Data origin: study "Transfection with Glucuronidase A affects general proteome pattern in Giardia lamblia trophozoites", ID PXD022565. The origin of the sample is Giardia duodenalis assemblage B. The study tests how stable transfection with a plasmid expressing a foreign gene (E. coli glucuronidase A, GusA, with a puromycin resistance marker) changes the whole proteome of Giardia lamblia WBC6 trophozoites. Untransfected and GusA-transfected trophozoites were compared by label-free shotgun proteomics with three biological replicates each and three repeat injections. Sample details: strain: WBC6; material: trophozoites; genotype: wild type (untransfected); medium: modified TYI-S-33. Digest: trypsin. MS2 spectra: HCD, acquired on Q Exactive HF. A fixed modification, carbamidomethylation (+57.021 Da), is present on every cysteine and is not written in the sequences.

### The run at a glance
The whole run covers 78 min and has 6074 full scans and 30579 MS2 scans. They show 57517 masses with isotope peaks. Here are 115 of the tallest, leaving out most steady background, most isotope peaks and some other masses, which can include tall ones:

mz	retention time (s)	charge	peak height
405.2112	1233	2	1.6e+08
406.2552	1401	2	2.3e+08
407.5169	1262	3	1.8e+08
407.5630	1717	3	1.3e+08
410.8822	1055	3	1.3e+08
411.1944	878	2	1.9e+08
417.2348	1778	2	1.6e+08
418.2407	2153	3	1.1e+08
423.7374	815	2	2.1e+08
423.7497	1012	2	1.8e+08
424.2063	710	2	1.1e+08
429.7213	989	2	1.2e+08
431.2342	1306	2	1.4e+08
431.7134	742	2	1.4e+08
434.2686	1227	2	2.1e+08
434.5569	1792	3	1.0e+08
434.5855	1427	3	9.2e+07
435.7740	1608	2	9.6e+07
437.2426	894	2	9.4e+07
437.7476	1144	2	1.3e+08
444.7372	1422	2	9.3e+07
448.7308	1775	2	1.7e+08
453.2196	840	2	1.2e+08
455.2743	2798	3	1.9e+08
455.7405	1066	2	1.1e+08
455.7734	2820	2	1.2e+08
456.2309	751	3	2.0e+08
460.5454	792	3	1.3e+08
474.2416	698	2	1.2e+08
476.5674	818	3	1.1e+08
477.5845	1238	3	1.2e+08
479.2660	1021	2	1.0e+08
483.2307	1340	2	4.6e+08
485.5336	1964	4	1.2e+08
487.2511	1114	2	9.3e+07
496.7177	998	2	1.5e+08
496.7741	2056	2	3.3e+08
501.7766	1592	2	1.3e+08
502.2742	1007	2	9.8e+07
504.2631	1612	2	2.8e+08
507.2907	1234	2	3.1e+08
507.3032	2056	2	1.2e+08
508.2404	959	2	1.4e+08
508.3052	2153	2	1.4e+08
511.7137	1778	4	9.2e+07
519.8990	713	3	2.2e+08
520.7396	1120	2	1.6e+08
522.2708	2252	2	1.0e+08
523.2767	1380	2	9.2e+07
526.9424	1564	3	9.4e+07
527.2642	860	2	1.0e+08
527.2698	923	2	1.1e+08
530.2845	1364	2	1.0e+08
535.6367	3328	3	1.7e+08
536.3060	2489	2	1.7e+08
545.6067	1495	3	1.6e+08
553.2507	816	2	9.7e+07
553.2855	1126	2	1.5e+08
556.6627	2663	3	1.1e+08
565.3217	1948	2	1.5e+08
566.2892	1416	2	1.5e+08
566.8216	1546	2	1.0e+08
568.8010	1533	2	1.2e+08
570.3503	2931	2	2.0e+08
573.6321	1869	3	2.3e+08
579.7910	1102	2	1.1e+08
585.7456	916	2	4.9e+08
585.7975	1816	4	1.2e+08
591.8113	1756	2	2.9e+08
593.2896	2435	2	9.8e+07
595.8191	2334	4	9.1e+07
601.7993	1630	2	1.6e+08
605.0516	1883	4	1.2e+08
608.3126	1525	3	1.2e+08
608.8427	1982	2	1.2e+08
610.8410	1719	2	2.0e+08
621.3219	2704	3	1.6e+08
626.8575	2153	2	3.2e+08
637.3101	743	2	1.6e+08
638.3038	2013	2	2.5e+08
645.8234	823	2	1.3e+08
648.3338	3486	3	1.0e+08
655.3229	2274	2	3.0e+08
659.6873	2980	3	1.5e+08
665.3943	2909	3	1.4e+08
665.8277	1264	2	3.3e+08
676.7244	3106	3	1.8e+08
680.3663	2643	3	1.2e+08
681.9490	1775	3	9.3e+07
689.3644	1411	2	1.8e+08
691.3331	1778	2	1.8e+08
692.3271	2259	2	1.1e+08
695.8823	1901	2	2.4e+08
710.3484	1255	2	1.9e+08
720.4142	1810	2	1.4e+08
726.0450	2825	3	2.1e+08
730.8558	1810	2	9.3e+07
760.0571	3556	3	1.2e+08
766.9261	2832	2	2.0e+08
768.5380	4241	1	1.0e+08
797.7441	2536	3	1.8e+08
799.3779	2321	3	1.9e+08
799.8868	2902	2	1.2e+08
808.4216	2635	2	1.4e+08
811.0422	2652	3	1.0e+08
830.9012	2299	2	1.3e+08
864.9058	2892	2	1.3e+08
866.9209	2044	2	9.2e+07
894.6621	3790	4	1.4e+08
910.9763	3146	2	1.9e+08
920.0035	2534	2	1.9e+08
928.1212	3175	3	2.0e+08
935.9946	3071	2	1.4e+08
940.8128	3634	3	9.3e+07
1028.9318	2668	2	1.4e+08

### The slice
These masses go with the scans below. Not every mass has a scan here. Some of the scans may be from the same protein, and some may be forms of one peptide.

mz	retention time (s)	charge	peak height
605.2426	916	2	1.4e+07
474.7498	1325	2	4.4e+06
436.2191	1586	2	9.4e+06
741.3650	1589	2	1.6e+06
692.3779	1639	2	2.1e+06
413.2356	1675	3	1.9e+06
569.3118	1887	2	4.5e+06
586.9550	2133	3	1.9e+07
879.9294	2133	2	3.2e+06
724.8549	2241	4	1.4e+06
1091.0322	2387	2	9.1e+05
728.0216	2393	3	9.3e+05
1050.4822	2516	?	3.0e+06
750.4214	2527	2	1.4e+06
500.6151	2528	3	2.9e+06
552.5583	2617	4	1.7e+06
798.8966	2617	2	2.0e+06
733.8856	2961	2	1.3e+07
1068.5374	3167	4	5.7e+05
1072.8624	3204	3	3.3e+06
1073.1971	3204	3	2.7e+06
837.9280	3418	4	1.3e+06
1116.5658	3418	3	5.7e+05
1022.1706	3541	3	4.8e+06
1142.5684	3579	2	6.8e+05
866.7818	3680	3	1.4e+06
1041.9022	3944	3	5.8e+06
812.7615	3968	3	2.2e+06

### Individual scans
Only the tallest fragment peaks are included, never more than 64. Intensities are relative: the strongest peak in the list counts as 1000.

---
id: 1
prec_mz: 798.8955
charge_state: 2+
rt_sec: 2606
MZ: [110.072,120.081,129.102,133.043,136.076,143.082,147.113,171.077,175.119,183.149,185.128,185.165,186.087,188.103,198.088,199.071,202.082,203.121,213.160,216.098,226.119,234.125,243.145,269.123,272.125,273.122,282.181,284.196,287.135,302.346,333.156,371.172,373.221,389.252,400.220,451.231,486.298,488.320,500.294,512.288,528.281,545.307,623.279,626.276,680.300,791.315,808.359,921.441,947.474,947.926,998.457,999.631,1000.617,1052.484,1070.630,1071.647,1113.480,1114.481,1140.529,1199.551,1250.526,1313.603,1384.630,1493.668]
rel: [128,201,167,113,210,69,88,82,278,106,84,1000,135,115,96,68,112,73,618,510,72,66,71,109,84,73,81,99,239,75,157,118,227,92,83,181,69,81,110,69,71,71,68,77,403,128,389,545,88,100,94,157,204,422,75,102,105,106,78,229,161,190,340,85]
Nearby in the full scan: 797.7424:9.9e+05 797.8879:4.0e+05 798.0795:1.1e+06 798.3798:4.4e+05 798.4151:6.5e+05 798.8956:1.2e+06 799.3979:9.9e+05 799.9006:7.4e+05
Proposed peptide: VIANFMIQGGDFER - 0.99
Source protein: Peptidyl-prolyl cis-trans isomerase (QR46_2731, A0A132NT56)
Peak annotations:
mz,ion
185.165,a2+
213.160,b2+
921.441,y8+
1052.484,y9+
680.300,y6+
808.359,y7+
1384.630,y12+
175.119,y1+
287.135,y2-NH3+
1199.551,y10+
120.081,imm F
1313.603,y11+
451.231,y3+
333.156,internal ANF
186.087,internal AN
284.196,b3+
185.128,internal IA
545.307,b5+
528.281,b5-NH3+
623.279,y5+

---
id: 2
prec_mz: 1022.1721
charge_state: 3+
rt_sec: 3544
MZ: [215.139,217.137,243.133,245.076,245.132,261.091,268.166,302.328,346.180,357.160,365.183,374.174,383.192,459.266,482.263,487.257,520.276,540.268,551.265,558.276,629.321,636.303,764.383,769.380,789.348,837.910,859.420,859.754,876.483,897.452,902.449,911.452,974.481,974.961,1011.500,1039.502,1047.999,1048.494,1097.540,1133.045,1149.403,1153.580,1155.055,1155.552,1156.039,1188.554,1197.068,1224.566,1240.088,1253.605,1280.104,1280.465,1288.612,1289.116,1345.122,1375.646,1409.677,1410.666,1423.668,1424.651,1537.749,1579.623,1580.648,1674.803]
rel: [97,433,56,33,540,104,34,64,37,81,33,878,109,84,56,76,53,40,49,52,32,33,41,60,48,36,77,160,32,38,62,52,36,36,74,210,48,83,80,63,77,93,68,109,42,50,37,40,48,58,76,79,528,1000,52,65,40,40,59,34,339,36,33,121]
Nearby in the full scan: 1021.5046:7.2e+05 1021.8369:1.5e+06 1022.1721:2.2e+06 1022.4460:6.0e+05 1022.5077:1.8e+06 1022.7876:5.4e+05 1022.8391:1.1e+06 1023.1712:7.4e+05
Proposed peptide: LMEIPGIDVFCIHPTADEIFGRPCFK via the M+2 peak - 0.99
Peak annotations:
mz,ion
1289.116,y22++ isotope
374.174,b3+
245.132,b2+
1288.612,y22++
217.137,a2+
1537.749,y13+
1039.502,y17-NH3++
1674.803,y14+
383.192,internal PGID
1155.552,y19++ isotope
261.091,internal ME
215.139,internal EI-CO
1153.580,y9+
459.266,a4+
1048.494,y17++ isotope
1097.540,y18++
1280.104,y22-NH3++
487.257,b4+
1155.055,y19++
769.380,y13++
1423.668,y12-NH3+
482.263,internal PGIDV
243.133,internal EI
911.452,y7+
551.265,y4+
1047.999,y17++
1240.088,y21++
764.383,y6+
1409.677,y24++
346.180,a3+
837.910,y14++
974.481,y16++
268.166,internal IPG
245.076,internal DE

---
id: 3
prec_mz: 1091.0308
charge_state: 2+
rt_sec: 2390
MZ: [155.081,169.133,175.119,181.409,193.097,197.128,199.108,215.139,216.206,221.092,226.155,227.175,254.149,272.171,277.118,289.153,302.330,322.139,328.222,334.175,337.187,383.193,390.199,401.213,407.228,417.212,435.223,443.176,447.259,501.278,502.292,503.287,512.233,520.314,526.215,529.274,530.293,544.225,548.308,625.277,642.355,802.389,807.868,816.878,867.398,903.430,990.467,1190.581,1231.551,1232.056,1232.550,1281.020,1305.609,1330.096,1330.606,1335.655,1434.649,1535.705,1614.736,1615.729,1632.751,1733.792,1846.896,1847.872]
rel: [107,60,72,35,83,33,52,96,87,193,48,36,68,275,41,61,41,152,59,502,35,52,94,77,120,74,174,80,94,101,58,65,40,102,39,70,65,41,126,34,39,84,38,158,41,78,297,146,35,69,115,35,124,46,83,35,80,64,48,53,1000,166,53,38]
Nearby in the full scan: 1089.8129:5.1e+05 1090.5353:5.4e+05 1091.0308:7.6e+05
Proposed peptide: GYILTPTEDTVSTCIQEPR via the M+1 peak - 0.99
Peak annotations:
mz,ion
1632.751,y14+
334.175,b3+
990.467,b9+
272.171,y2+
221.092,b2+
1733.792,y15+
816.878,y14++
1190.581,b11+
548.308,b5+
1305.609,y11+
520.314,a5+
215.139,internal LT
447.259,b4+
802.389,y6+
193.097,a2+
443.176,internal PTED
1434.649,y12+
903.430,y7+
401.213,y3+
175.119,y1+
529.274,y4+
530.293,b5-H2O+
1535.705,y13+
328.222,internal ILT
1846.896,y16+
1615.729,y14-NH3+
199.108,internal TP
1614.736,y14-H2O+
867.398,y15++
544.225,internal PTEDT
642.355,y5+
807.868,y14-H2O++
227.175,internal IL
197.128,internal LT-H2O

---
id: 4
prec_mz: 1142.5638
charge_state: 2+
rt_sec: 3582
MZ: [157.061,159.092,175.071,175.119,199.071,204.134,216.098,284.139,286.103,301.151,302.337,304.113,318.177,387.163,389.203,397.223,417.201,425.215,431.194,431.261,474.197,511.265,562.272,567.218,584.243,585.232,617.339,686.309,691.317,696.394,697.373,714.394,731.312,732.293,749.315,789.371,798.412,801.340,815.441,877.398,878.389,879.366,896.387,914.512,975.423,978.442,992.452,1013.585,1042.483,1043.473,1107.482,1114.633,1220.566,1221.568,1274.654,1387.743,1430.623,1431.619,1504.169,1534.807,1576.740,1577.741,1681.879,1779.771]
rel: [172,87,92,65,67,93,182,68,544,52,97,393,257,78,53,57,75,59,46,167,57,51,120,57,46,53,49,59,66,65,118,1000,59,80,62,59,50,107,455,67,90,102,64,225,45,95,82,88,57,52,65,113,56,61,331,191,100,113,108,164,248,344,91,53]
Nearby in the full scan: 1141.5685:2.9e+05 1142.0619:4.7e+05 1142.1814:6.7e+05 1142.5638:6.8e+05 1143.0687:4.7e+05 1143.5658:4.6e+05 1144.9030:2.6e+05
Proposed peptide: NTNGSQFFICTVVTPWLNGK via the M+1 peak - 0.99
Source protein: Peptidyl-prolyl cis-trans isomerase (QR46_2731, A0A132NT56)
Peak annotations:
mz,ion
714.394,y6+
815.441,y7+
1274.654,y11+
318.177,y3+
914.512,y8+
1387.743,y12+
216.098,b2+
431.261,y4+
1534.807,y13+
697.373,y6-NH3+
1114.633,y10+
879.366,b8-NH3+
204.134,y2+
1681.879,y14+
878.389,b8-H2O+
1013.585,y9+
159.092,imm W
992.452,b9-NH3+
732.293,b7-NH3+
387.163,b4+
284.139,internal PW
199.071,b2-NH3+
896.387,b8+
749.315,b7+
731.312,b7-H2O+
397.223,internal PWL
474.197,b5+
585.232,b6-NH3+
301.151,y3-NH3+
511.265,internal PWLN
798.412,y7-NH3+
617.339,y5+
584.243,b6-H2O+

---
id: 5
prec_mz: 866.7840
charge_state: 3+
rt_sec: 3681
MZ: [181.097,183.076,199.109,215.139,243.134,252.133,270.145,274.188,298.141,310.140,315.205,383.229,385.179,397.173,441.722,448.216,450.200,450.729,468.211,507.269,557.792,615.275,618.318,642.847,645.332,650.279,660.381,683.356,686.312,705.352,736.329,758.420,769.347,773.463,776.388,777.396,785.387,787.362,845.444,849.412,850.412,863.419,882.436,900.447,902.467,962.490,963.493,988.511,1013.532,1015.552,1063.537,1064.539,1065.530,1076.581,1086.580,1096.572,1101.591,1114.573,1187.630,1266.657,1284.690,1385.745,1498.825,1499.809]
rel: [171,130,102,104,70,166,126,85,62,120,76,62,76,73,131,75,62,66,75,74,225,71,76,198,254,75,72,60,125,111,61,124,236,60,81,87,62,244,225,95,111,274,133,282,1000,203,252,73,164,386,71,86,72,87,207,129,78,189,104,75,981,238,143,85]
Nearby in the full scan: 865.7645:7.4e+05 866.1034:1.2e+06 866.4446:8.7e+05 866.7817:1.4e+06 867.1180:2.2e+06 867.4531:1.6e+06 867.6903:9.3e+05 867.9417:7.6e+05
Proposed peptide: [+42.0106]-SAPPDSAFATILTPTALGSINQEVR - 0.99
Peak annotations:
mz,ion
902.467,y8+
1284.690,y12+
1015.552,y9+
645.332,y5+
1385.745,y13+
845.444,y7+
1086.580,y10+
642.847,y12++
181.097,internal TP-H2O
1498.825,y14+
183.076,b2-H2O+
270.145,a3+
758.420,y6+
310.140,internal PPD
1187.630,y11+
215.139,internal TI
199.109,internal TP
274.188,y2+
650.279,b7-H2O+
1266.657,y12-H2O+
468.211,internal PPDSA
397.173,internal PPDS
615.275,internal PPDSAF
298.141,b3+
383.229,internal PTAL

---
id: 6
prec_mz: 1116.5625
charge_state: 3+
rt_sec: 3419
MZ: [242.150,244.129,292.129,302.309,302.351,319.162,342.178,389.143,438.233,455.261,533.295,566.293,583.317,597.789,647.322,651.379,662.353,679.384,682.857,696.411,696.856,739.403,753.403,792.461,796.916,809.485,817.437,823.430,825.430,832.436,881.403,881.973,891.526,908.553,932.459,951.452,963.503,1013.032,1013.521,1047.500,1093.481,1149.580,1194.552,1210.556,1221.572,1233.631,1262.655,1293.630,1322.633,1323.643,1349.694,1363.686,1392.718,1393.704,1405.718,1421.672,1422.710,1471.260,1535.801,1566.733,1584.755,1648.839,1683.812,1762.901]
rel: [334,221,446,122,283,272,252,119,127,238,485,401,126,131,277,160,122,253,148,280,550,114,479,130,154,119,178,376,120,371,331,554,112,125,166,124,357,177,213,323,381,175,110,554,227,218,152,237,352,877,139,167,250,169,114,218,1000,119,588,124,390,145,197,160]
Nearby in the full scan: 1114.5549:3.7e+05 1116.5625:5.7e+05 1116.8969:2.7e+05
Proposed peptide: KDPQDRPLEDVVISAVYVTKPDPYTLDSW via the M+1 peak - 0.99
Source protein: Peptidyl-prolyl cis-trans isomerase (QR46_2731, A0A132NT56)
Peak annotations:
mz,ion
1323.643,y11+ isotope
881.973,b16++
696.856,b12++
753.403,b13++
292.129,y2+
1584.755,y13+
1093.481,y9+
823.430,b15-H2O++
832.436,b15++
963.503,b17++
1322.633,y11+
881.403,y7+
647.322,b11++
1392.718,b12+
1293.630,b11+
1221.572,y10+
244.129,b2+
1421.672,y12+
1233.631,b22++
1683.812,y14+
1013.032,b18++
1363.686,b24++
1762.901,b16+
796.916,b14++
597.789,b10++
438.233,internal KPDP
1566.733,y13-H2O+
389.143,y3-H2O+
1405.718,b25-NH3++
1194.552,b10+

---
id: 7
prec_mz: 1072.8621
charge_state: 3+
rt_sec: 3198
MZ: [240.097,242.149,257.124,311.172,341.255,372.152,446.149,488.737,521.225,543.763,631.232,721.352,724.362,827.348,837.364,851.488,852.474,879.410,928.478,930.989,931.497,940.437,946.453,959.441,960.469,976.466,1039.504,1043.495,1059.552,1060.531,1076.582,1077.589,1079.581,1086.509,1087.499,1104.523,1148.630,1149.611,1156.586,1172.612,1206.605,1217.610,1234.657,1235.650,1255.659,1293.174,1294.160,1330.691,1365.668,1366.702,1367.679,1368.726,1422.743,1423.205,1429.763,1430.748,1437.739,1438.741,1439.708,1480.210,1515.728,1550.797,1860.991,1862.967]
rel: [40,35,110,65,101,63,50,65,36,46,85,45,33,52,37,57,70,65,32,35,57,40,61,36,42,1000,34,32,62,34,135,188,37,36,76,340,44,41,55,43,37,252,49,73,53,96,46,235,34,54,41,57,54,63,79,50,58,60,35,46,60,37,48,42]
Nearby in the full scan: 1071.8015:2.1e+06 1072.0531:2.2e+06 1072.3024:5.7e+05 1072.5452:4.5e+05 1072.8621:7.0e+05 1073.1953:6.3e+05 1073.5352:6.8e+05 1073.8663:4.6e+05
Proposed peptide: NAADGSDPVLMESEKELVIIQPGTSICWR via the M+1 peak - 0.99
Peak annotations:
mz,ion
976.466,y8+
1104.523,y9+
1217.610,y10+
1330.691,y11+
257.124,b3+
1293.174,y22++
631.232,b7+
1429.763,y12+
1087.499,y9-NH3+
1235.650,y21-H2O++
488.737,y8++
879.410,y7+
372.152,b4+
827.348,b9+
543.763,y9-H2O++
721.352,y5+
940.437,b10+
240.097,b3-NH3+
837.364,b16++
521.225,y3+
1086.509,y9-H2O+
959.441,y8-NH3+
242.149,internal IQ

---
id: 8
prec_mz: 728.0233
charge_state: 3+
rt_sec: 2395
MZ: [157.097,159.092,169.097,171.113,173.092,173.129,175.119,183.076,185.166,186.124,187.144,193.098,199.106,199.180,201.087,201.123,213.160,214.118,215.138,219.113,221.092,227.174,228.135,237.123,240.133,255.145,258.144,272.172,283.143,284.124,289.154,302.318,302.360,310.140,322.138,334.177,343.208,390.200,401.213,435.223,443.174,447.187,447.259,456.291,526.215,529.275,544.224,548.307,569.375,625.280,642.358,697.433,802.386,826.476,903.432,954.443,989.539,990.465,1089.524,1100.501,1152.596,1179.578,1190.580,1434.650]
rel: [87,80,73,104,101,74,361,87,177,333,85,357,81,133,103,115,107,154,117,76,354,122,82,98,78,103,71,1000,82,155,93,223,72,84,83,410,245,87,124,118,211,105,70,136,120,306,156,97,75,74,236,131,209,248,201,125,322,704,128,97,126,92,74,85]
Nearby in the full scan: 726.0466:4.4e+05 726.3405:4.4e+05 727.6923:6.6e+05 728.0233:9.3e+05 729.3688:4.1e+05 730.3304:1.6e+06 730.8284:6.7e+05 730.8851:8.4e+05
Proposed peptide: GYILTPTEDTVSTCIQEPR via the M+2 peak - 0.99
Peak annotations:
mz,ion
272.172,y2+
990.465,b9+
334.177,b3+
175.119,y1+
193.098,a2+
221.092,b2+
529.275,y4+
642.358,y5+
443.174,internal PTED
802.386,y6+
903.432,y7+
544.224,internal PTEDT
199.180,internal IL-CO
1089.524,y9+
401.213,y3+
227.174,internal IL
215.138,internal LT
201.123,internal TV
171.113,internal TP-CO
255.145,y2-NH3+
548.307,b5+
187.144,internal LT-CO
1434.650,y12+
199.106,internal TP
173.129,internal TV-CO
1190.580,b11+
447.259,b4+

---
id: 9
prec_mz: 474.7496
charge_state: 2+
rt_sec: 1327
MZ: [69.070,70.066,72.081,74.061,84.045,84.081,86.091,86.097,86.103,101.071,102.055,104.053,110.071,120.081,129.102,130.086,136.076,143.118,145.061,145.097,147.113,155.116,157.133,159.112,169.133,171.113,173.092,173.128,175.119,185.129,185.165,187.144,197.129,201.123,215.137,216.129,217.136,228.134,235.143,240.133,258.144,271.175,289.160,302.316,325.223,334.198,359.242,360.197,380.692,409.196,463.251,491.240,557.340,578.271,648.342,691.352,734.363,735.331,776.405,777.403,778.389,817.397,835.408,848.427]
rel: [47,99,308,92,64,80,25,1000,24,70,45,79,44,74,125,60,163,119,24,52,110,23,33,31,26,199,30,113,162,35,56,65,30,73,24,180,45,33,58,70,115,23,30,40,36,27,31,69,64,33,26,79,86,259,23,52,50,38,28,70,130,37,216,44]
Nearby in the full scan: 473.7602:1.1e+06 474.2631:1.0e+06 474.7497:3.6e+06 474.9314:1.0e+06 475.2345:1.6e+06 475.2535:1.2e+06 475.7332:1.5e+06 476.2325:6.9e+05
Proposed peptide: IGSLSMANR - 0.99
Source protein: Peptidyl-prolyl cis-trans isomerase (QR46_2731, A0A132NT56)
Peak annotations:
mz,ion
86.097,imm L/I
578.271,y5+
835.408,y8+
171.113,b2+
175.119,y1+
778.389,y7+
143.118,a2+
258.144,b3+
173.128,internal SL-CO
491.240,y4+
104.053,imm M
201.123,internal SL
240.133,b3-H2O+
360.197,y3+
380.692,y7-H2O++
691.352,y6+
817.397,y8-H2O+
409.196,y8-H2O++
289.160,y2+
145.061,internal GS

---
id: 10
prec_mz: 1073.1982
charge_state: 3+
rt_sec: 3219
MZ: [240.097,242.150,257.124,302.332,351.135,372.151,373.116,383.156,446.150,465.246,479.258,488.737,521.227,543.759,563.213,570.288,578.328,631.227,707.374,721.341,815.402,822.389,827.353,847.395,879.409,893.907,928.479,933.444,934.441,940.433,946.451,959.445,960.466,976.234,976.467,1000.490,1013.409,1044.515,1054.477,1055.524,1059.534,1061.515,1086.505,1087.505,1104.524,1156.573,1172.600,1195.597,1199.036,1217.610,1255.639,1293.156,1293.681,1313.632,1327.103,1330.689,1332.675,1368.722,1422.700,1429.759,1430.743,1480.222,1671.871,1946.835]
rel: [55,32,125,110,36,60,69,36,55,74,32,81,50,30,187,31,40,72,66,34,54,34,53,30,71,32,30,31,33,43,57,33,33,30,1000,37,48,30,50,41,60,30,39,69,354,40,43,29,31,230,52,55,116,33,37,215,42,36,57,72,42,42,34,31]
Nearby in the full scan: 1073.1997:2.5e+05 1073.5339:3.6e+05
Proposed peptide: NAADGSDPVLMESEKELVIIQPGTSICWR via the M+2 peak - 0.99
Peak annotations:
mz,ion
976.467,y8+
1104.524,y9+
1217.610,y10+
1330.689,y11+
257.124,b3+
488.737,y8++
631.227,b7+
1429.759,y12+
879.409,y7+
1087.505,y9-NH3+
372.151,b4+
1422.700,y25++
240.097,b3-NH3+
1293.156,y22++
827.353,b9+
521.227,y3+
940.433,b10+
1480.222,y26++
1086.505,y9-H2O+
1671.871,y14+
721.341,y5+
822.389,y6+
959.445,y8-NH3+
934.441,b18-H2O++
242.150,internal IQ
893.907,b17++
543.759,y9-H2O++

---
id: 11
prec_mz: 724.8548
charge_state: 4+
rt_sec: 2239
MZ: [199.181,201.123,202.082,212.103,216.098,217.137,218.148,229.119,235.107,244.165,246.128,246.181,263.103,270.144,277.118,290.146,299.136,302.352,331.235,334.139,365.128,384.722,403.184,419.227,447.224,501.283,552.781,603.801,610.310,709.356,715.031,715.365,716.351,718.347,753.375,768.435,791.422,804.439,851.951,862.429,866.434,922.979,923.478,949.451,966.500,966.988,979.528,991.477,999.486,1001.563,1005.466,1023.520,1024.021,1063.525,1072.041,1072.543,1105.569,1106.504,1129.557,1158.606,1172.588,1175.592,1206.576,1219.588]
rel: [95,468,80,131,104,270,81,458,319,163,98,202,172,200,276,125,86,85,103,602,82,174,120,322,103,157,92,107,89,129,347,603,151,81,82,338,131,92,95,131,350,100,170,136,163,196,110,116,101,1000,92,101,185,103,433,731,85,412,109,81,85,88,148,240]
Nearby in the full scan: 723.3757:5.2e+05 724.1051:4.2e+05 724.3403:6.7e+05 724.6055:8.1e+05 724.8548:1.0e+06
Proposed peptide: SSIDFSNPNSIGSNRVELTHEAYEVK via the M+3 peak - 0.50; SSIDFSN[+0.9840]PNSIGSNRVELTHEAYEVK via the M+2 peak - 0.35; SSIDFSNPN[+0.9840]SIGSNRVELTHEAYEVK via the M+2 peak - 0.05
Either deamidation, or the instrument picked a heavier isotope.
Peak annotations (top candidate):
mz,ion
1072.543,y9-NH3+
715.365,y19+++ isotope
1072.041,y19++
866.434,y15++
715.031,y19+++
246.181,y2+
270.144,b3-H2O+
1024.021,y18++ isotope
923.478,y16++ isotope
966.500,y17++
403.184,b4+
1063.525,y19-NH3++
1023.520,y18++
922.979,y16++
299.136,internal SNP
1172.588,y21++

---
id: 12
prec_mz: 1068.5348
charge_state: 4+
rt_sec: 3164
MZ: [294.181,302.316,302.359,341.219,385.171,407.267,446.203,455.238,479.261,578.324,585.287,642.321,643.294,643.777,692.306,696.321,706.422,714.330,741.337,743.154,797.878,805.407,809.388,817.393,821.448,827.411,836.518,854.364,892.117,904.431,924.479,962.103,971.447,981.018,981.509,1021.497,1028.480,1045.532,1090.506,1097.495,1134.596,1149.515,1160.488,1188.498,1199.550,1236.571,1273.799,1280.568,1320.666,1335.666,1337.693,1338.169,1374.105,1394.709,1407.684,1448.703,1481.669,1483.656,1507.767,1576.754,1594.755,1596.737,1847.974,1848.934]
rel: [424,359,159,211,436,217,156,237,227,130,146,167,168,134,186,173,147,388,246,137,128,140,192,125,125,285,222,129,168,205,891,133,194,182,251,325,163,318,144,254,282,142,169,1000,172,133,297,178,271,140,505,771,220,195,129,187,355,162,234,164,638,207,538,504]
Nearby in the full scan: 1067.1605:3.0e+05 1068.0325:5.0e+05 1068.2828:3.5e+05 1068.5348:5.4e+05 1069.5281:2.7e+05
Proposed peptide: LADEIEHYGCPPVLPTADSLELPGSVTASENAIDKVGQFK via the M+3 peak - 0.90
Peak annotations:
mz,ion
1188.498,b10+
924.479,y18++
1594.755,b14+
1847.974,y18+
1337.693,y26++
385.171,internal PTAD
294.181,y2+
1481.669,b13+
1045.532,y20++
741.337,b13++
1507.767,y14+
479.261,y4+
407.267,internal PPVL
971.447,b8+
981.018,y19++
892.117,y26+++
1576.754,b14-H2O+
1028.480,b9+
706.422,y6+
585.287,internal PTADSL
1335.666,y12+
578.324,y5+
797.878,b14++
821.448,y7+

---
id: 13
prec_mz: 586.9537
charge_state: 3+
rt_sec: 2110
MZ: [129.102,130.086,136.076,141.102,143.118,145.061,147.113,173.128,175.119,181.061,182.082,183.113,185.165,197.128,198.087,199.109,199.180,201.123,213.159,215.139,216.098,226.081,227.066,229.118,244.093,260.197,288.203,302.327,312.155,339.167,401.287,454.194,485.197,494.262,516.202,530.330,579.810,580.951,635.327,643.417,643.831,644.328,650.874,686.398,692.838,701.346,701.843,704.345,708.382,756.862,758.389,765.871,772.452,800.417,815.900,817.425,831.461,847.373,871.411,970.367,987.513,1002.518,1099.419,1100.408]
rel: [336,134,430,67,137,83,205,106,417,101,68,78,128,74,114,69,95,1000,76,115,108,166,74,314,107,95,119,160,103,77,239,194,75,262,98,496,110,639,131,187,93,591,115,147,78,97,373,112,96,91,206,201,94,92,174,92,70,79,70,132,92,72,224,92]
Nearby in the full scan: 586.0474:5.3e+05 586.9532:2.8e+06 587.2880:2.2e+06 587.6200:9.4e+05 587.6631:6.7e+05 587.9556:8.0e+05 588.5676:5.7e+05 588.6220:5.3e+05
Proposed peptide: QDIDERDDEIELLR - 0.99
Peak annotations:
mz,ion
201.123,internal DI-CO
580.951,precursor-H2O+++
644.328,y10++
530.330,y4+
175.119,y1+
701.843,y11++
229.118,internal DI
401.287,y3+
1099.419,b9-NH3+
758.389,y12++
454.194,b4-H2O+
643.417,y5+
815.900,y13++
226.081,b2-H2O+
970.367,b8-NH3+
635.327,y10-H2O++
288.203,y2+
579.810,y9++
216.098,a2+
244.093,b2+
516.202,internal DERD
772.452,y6+
692.838,y11-H2O++
339.167,b3-H2O+
485.197,b8-H2O++
227.066,b2-NH3+
1002.518,y8+

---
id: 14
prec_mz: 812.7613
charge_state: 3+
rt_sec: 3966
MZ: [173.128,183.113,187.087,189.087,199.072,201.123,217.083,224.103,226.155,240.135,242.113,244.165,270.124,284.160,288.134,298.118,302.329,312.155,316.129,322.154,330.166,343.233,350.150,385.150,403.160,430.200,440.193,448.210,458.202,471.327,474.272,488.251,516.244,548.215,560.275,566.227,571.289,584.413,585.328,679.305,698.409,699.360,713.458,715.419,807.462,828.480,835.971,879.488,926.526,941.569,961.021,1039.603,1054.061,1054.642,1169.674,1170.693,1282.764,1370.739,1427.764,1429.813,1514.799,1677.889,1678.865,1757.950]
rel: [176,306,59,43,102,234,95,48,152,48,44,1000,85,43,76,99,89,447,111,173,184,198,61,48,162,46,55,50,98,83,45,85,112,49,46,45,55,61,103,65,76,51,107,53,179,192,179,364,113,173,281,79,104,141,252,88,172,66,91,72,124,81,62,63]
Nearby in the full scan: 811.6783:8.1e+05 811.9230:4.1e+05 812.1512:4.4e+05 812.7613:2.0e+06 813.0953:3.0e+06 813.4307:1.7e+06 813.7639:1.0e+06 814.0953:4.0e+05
Proposed peptide: LSEWYSGPSFLDLLDELKVPK - 0.99
Peak annotations:
mz,ion
244.165,y2+
312.155,b3-H2O+
879.488,y16++
183.113,b2-H2O+
961.021,y17++
1169.674,y10+
201.123,b2+
343.233,y3+
828.480,y7+
330.166,b3+
807.462,y14++
835.971,y15++
173.128,a2+
322.154,internal WY-CO
941.569,y8+
1282.764,y11+
403.160,internal SEW
226.155,y2-H2O+
1054.642,y9+
516.244,b4+
316.129,internal EW
713.458,y6+
1054.061,y18++
199.072,internal SE-H2O
298.118,internal EW-H2O
217.083,internal SE
488.251,a4+
471.327,y4+
288.134,internal EW-CO
1429.813,y12+
679.305,b5+
1757.950,y16+
584.413,y5+
350.150,internal WY
715.419,y12++
224.103,internal SGP-H2O
385.150,internal SEW-H2O
560.275,internal PSFLD
566.227,internal SEWY
242.113,internal SGP
189.087,internal SE-CO

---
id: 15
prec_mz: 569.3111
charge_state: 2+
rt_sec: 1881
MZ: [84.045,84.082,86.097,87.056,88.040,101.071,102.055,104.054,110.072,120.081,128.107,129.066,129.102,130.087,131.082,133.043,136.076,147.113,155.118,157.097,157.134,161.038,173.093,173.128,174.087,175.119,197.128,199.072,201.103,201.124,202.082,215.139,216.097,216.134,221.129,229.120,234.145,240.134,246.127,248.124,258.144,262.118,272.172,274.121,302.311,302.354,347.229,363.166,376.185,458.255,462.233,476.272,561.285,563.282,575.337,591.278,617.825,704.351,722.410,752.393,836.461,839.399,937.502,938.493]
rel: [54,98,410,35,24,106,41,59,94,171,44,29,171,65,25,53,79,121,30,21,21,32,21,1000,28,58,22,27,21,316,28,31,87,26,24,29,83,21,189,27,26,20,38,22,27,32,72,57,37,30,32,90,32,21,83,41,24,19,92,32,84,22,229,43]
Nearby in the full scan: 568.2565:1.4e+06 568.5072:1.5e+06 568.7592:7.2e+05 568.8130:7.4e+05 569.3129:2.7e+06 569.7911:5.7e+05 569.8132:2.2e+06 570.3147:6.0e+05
Proposed peptide: TVTNFVEISK - 0.99
Source protein: Peptidyl-prolyl cis-trans isomerase (QR46_2731, A0A132NT56)
Peak annotations:
mz,ion
173.128,a2+
86.097,imm L/I
201.124,b2+
937.502,y8+
120.081,imm F
129.102,y1-H2O+
147.113,y1+
84.082,imm K-NH3
722.410,y6+
476.272,y4+
216.097,internal TN
234.145,y2+
575.337,y5+
347.229,y3+
130.087,y1-NH3+
363.166,internal TNF
84.045,imm E-H2O
102.055,imm E
376.185,internal FVE
87.056,imm N
462.233,internal VTNF
229.120,internal VE
216.134,y2-H2O+
563.282,b5+
262.118,internal NF

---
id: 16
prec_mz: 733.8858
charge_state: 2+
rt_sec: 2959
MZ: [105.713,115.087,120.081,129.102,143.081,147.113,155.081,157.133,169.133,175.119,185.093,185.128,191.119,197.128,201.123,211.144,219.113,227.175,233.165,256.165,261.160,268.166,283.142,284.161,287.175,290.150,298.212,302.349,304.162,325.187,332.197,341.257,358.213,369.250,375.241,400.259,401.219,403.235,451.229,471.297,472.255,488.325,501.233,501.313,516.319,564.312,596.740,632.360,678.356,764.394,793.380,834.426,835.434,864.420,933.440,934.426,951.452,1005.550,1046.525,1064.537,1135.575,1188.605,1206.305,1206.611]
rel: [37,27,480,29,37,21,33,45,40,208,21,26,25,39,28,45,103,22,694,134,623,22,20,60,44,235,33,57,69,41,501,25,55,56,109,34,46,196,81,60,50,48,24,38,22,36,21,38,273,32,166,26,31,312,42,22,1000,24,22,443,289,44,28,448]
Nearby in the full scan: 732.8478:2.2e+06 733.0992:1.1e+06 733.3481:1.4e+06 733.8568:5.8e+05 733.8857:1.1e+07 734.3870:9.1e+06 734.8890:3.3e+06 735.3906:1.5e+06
Proposed peptide: LFAALSADNLFER - 0.99
Peak annotations:
mz,ion
951.452,y8+
233.165,a2+
261.160,b2+
332.197,b3+
120.081,imm F
1206.611,y11+
1064.537,y9+
864.420,y7+
1135.575,y10+
678.356,y5+
290.150,internal FAA
175.119,y1+
403.235,b4+
793.380,y6+
256.165,internal AAL
375.241,a4+
219.113,internal FA
451.229,y3+
304.162,y2+
488.325,a5+
157.133,internal AL-CO
1188.605,y11-H2O+
933.440,y8-H2O+
143.081,internal AA
564.312,y4+
201.123,internal LS
115.087,internal AA-CO
185.128,internal AL
191.119,internal FA-CO
516.319,b5+
934.426,y8-NH3+
1046.525,y9-H2O+

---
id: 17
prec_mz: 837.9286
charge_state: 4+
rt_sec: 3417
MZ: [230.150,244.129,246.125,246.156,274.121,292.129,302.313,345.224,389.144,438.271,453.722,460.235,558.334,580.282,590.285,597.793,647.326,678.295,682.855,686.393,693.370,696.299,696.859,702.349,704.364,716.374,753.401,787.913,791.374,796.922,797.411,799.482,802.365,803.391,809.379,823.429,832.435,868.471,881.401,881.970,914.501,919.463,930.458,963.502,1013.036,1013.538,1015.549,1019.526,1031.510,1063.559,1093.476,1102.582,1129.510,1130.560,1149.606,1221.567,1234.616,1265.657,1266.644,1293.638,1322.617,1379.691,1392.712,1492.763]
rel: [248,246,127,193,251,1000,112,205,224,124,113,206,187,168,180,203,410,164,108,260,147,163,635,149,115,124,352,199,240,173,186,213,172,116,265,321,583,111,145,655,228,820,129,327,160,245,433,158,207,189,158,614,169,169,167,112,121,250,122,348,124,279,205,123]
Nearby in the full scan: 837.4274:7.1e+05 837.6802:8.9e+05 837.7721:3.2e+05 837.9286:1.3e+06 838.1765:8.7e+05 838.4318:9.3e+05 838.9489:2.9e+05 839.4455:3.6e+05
Proposed peptide: KDPQDRPLEDVVISAVYVTKPDPYTLDSW via the M+2 peak - 0.99
Source protein: Peptidyl-prolyl cis-trans isomerase (QR46_2731, A0A132NT56)
Peak annotations:
mz,ion
292.129,y2+
881.970,b16++
696.859,b12++
832.435,b15++
647.326,b11++
753.401,b13++
1293.638,b11+
963.502,b17++
823.429,b15-H2O++
274.121,y2-H2O+
230.150,internal TK
244.129,b2+
1013.538,b18++ isotope
389.144,y3-H2O+
1392.712,b12+
597.793,b10++
787.913,b14-H2O++
1063.559,b19++
590.285,internal PYTLD
796.922,b14++
1013.036,b18++
1093.476,y9+
702.349,y12-H2O++
881.401,y7+
1322.617,y11+
1221.567,y10+

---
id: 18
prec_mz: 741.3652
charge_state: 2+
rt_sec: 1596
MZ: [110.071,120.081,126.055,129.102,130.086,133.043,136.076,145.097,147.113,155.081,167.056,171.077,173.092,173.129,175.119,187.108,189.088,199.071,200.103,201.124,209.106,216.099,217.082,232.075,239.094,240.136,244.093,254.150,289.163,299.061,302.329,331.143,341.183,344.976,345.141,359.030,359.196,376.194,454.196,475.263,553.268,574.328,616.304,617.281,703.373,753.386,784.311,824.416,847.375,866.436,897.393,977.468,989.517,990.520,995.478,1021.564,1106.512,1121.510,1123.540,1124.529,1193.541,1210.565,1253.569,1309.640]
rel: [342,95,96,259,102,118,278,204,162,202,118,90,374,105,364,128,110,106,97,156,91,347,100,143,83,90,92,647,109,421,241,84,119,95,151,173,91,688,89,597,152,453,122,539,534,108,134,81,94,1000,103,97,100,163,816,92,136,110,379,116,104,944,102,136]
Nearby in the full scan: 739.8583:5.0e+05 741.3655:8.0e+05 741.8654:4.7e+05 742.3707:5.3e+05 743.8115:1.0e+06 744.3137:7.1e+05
Proposed peptide: ATVSQEYEVVSNR - 0.99
Peak annotations:
mz,ion
866.436,y7+
1210.565,y10+
995.478,y8+
376.194,y3+
254.150,b3-H2O+
475.263,y4+
703.373,y6+
574.328,y5+
1123.540,y9+
173.092,b2+
175.119,y1+
216.099,internal SQ
136.076,imm Y
145.097,a2+
155.081,b2-H2O+
201.124,internal TV
553.268,y9-H2O++
345.141,internal SQE
1106.512,y9-NH3+
1309.640,y11+
187.108,internal VS
341.183,b4-H2O+
289.163,y2+
173.129,internal TV-CO
1193.541,y10-NH3+
977.468,y8-H2O+
359.196,b4+

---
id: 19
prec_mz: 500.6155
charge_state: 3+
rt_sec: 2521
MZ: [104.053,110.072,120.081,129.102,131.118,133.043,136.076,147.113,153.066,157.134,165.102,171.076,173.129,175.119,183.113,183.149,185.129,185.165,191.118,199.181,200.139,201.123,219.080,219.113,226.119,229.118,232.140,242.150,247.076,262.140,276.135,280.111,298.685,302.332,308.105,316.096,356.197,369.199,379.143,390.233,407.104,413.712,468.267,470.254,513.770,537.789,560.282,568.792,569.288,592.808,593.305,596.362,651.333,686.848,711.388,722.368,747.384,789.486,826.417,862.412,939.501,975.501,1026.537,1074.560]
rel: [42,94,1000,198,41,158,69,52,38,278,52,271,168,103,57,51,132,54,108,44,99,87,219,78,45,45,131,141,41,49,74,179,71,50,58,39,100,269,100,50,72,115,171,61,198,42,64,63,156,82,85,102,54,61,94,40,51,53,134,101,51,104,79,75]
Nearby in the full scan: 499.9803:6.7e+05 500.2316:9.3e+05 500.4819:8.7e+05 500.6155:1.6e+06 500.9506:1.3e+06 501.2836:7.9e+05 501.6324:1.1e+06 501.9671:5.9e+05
Proposed peptide: ALIQVLDDEIKDK - 0.99
Peak annotations:
mz,ion
157.134,a2+
129.102,y1-H2O+
185.129,b2+
975.501,y8+
862.412,y7+
593.305,y10-NH3++
592.808,y10-H2O++
1074.560,y9+
147.113,y1+
747.384,y6+
390.233,y3+
262.140,y2+
537.789,y9++

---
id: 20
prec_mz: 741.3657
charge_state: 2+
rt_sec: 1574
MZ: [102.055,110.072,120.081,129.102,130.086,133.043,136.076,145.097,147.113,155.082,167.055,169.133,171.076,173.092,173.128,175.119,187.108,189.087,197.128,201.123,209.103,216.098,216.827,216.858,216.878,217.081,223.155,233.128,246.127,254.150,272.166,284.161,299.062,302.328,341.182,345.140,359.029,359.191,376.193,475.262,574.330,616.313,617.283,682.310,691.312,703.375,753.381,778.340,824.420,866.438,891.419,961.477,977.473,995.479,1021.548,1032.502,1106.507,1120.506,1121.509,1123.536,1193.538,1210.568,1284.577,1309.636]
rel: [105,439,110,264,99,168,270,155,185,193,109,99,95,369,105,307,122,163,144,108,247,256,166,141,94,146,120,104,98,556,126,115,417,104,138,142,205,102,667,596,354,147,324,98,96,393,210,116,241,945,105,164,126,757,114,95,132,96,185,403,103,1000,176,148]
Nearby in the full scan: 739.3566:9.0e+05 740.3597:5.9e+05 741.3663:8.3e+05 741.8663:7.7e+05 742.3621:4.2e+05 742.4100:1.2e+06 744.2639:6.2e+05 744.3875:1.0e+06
The same precursor as scan 18 and at about the same time. Recurring here: that scan's y4+, y5+, y6+, y7+, y8+, y9+, y10+ and y11+.
Proposed peptide: ATVSQEYEVVSNR - 0.99
Peak annotations:
mz,ion
1210.568,y10+
866.438,y7+
995.479,y8+
376.193,y3+
475.262,y4+
254.150,b3-H2O+
1123.536,y9+
703.375,y6+
173.092,b2+
574.330,y5+
175.119,y1+
136.076,imm Y
216.098,internal SQ
155.082,b2-H2O+
145.097,a2+
1309.636,y11+
345.140,internal SQE
341.182,b4-H2O+
1106.507,y9-NH3+
977.473,y8-H2O+
187.108,internal VS
201.123,internal TV
102.055,imm E
173.128,internal TV-CO
1193.538,y10-NH3+
359.191,b4+

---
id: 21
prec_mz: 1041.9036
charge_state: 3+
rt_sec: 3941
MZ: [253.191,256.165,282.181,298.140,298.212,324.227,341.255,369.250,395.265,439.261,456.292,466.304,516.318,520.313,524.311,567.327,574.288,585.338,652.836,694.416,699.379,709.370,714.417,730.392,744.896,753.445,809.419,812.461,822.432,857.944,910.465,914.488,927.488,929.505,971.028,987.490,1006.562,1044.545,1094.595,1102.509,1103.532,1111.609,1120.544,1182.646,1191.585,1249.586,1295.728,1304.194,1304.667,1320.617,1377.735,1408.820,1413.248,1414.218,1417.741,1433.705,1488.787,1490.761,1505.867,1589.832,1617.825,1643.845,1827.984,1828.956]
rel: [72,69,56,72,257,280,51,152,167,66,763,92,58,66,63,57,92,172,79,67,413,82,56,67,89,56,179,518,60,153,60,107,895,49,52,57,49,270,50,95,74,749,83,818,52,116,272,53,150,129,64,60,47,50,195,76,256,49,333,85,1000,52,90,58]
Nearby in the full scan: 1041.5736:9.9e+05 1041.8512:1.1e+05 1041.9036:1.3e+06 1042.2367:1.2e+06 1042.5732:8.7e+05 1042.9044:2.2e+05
Proposed peptide: ALLAFDQERPYLAEPLLAALDLNEPALR via the M+1 peak - 0.99
Peak annotations:
mz,ion
1617.825,b14+
927.488,y8+
1182.646,y11+
456.292,y4+
1111.609,y10+
812.461,y7+
699.379,y6+
1505.867,y14+
324.227,internal PLL
1295.728,y12+
1044.545,b9+
298.212,b3+
1488.787,b13+
1417.741,b12+
809.419,b14++
585.338,y5+
395.265,internal PLLA
857.944,b15++
369.250,b4+
1304.667,b11+
914.488,b16++
466.304,internal PLLAA
574.288,internal PYLAE
1827.984,b16+
744.896,b13++
1589.832,a14+
709.370,b12++
652.836,b11++
298.140,internal AEP
256.165,internal LAA
439.261,y4-NH3+
1377.735,y24++
1408.820,y13+
910.465,y8-NH3+
516.318,b5+
567.327,y5-H2O+
282.181,internal PAL
753.445,y14++
1304.194,y23++
971.028,b17++
341.255,a4+
1094.595,y10-NH3+
1413.248,y25++

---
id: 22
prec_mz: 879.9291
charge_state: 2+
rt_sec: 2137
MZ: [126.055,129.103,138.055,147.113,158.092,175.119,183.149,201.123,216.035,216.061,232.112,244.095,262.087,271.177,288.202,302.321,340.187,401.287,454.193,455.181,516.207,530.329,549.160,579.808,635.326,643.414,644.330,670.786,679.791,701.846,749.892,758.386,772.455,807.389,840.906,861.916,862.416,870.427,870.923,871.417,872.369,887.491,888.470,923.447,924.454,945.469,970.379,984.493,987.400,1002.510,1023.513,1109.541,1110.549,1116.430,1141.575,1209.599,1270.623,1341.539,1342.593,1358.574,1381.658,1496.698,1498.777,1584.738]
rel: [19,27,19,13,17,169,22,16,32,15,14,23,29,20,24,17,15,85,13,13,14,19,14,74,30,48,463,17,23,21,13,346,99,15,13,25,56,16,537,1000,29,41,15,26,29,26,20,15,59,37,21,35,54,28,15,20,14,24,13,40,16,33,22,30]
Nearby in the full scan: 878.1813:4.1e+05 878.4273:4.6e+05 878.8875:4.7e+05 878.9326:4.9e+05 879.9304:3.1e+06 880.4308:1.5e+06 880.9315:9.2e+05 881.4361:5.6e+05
Same neutral mass as scan 13, in a different charge state and at about the same time. The peaks in common include that scan's y4+, y5+, y6+, y8+, y9++, y10++, y11++ and y12++.
Proposed peptide: QDIDERDDEIELLR - 0.99
Peak annotations:
mz,ion
871.417,precursor-NH3++
870.923,precursor-H2O++
644.330,y10++
758.386,y12++
175.119,y1+
772.455,y6+
401.287,y3+
579.808,y9++
987.400,b8+
643.414,y5+
887.491,y7+
1358.574,b11+
1002.510,y8+
635.326,y10-H2O++
1584.738,b13+
872.369,b7+
288.202,y2+
1341.539,b11-NH3+
244.095,b2+
679.791,b11++
701.846,y11++
970.379,b8-NH3+
271.177,y2-NH3+
530.329,y4+
670.786,b11-H2O++
158.092,y1-NH3+
1141.575,y9-NH3+
807.389,y13-NH3++
984.493,y8-H2O+
1270.623,y10-NH3+
516.207,internal DERD
455.181,b4-NH3+
454.193,b4-H2O+

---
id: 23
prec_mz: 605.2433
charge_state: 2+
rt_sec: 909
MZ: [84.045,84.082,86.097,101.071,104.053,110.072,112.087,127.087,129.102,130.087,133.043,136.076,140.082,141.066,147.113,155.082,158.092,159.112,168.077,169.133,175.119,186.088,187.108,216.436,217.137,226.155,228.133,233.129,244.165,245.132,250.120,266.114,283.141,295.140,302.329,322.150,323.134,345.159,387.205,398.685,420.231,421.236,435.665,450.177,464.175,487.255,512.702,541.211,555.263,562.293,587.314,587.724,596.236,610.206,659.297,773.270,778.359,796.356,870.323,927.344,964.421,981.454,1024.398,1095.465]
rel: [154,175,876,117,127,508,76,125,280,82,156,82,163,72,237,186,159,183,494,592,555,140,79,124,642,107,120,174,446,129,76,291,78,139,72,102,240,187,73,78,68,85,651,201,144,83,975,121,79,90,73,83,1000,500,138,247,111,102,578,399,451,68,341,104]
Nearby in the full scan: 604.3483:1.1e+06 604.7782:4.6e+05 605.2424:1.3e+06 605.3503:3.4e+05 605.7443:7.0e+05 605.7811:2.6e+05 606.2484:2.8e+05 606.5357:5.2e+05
Proposed peptide: QGPGPYCCDR - 0.99
Peak annotations:
mz,ion
596.236,precursor-H2O++
512.702,y8++
435.665,y6++
870.323,y6+
175.119,y1+
610.206,y4+
168.077,b2-H2O+
927.344,y7+
1024.398,y8+
266.114,b3-NH3+
773.270,y5+
323.134,b4-NH3+
450.177,y3+
155.082,internal GP
158.092,a2+
133.043,imm C(cam)
84.045,imm Q-NH3
464.175,y7++
186.088,b2+
127.087,internal GP-CO
541.211,y9++
101.071,a1+
322.150,b4-H2O+
136.076,imm Y
283.141,b3+
112.087,imm R-NH3

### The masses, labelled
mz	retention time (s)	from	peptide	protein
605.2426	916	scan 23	QGPGPYCCDR	-
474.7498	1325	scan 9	IGSLSMANR	Peptidyl-prolyl cis-trans isomerase (A0A132NT56)
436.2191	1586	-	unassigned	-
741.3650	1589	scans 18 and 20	ATVSQEYEVVSNR	-
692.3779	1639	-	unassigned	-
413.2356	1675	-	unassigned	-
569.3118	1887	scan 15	TVTNFVEISK	Peptidyl-prolyl cis-trans isomerase (A0A132NT56)
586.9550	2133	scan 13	QDIDERDDEIELLR	-
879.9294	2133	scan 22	QDIDERDDEIELLR	-
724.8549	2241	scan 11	SSIDFSNPNSIGSNRVELTHEAYEVK via the M+3 peak (uncertain)	-
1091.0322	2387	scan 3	GYILTPTEDTVSTCIQEPR via the M+1 peak	-
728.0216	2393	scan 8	GYILTPTEDTVSTCIQEPR via the M+2 peak	-
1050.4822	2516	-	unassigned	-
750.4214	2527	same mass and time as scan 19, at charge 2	ALIQVLDDEIKDK	-
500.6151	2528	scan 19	ALIQVLDDEIKDK	-
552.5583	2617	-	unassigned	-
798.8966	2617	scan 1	VIANFMIQGGDFER	Peptidyl-prolyl cis-trans isomerase (A0A132NT56)
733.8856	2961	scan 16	LFAALSADNLFER	-
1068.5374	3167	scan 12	LADEIEHYGCPPVLPTADSLELPGSVTASENAIDKVGQFK via the M+3 peak	-
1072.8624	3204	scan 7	NAADGSDPVLMESEKELVIIQPGTSICWR via the M+1 peak	-
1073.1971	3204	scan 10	NAADGSDPVLMESEKELVIIQPGTSICWR via the M+2 peak	-
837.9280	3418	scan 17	KDPQDRPLEDVVISAVYVTKPDPYTLDSW via the M+2 peak	Peptidyl-prolyl cis-trans isomerase (A0A132NT56)
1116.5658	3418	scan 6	KDPQDRPLEDVVISAVYVTKPDPYTLDSW via the M+1 peak	Peptidyl-prolyl cis-trans isomerase (A0A132NT56)
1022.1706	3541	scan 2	LMEIPGIDVFCIHPTADEIFGRPCFK via the M+2 peak	-
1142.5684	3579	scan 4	NTNGSQFFICTVVTPWLNGK via the M+1 peak	Peptidyl-prolyl cis-trans isomerase (A0A132NT56)
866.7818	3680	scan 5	[+42.0106]-SAPPDSAFATILTPTALGSINQEVR	-
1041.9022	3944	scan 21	ALLAFDQERPYLAEPLLAALDLNEPALR via the M+1 peak	-
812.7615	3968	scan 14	LSEWYSGPSFLDLLDELKVPK	-

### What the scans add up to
- Scans 1, 4, 6, 9, 15 and 17: 5 peptides of Peptidyl-prolyl cis-trans isomerase (QR46_2731, A0A132NT56). These scans cover residues 68-77, 92-105, 130-138, 141-160 and 182-210 of its 210 residues.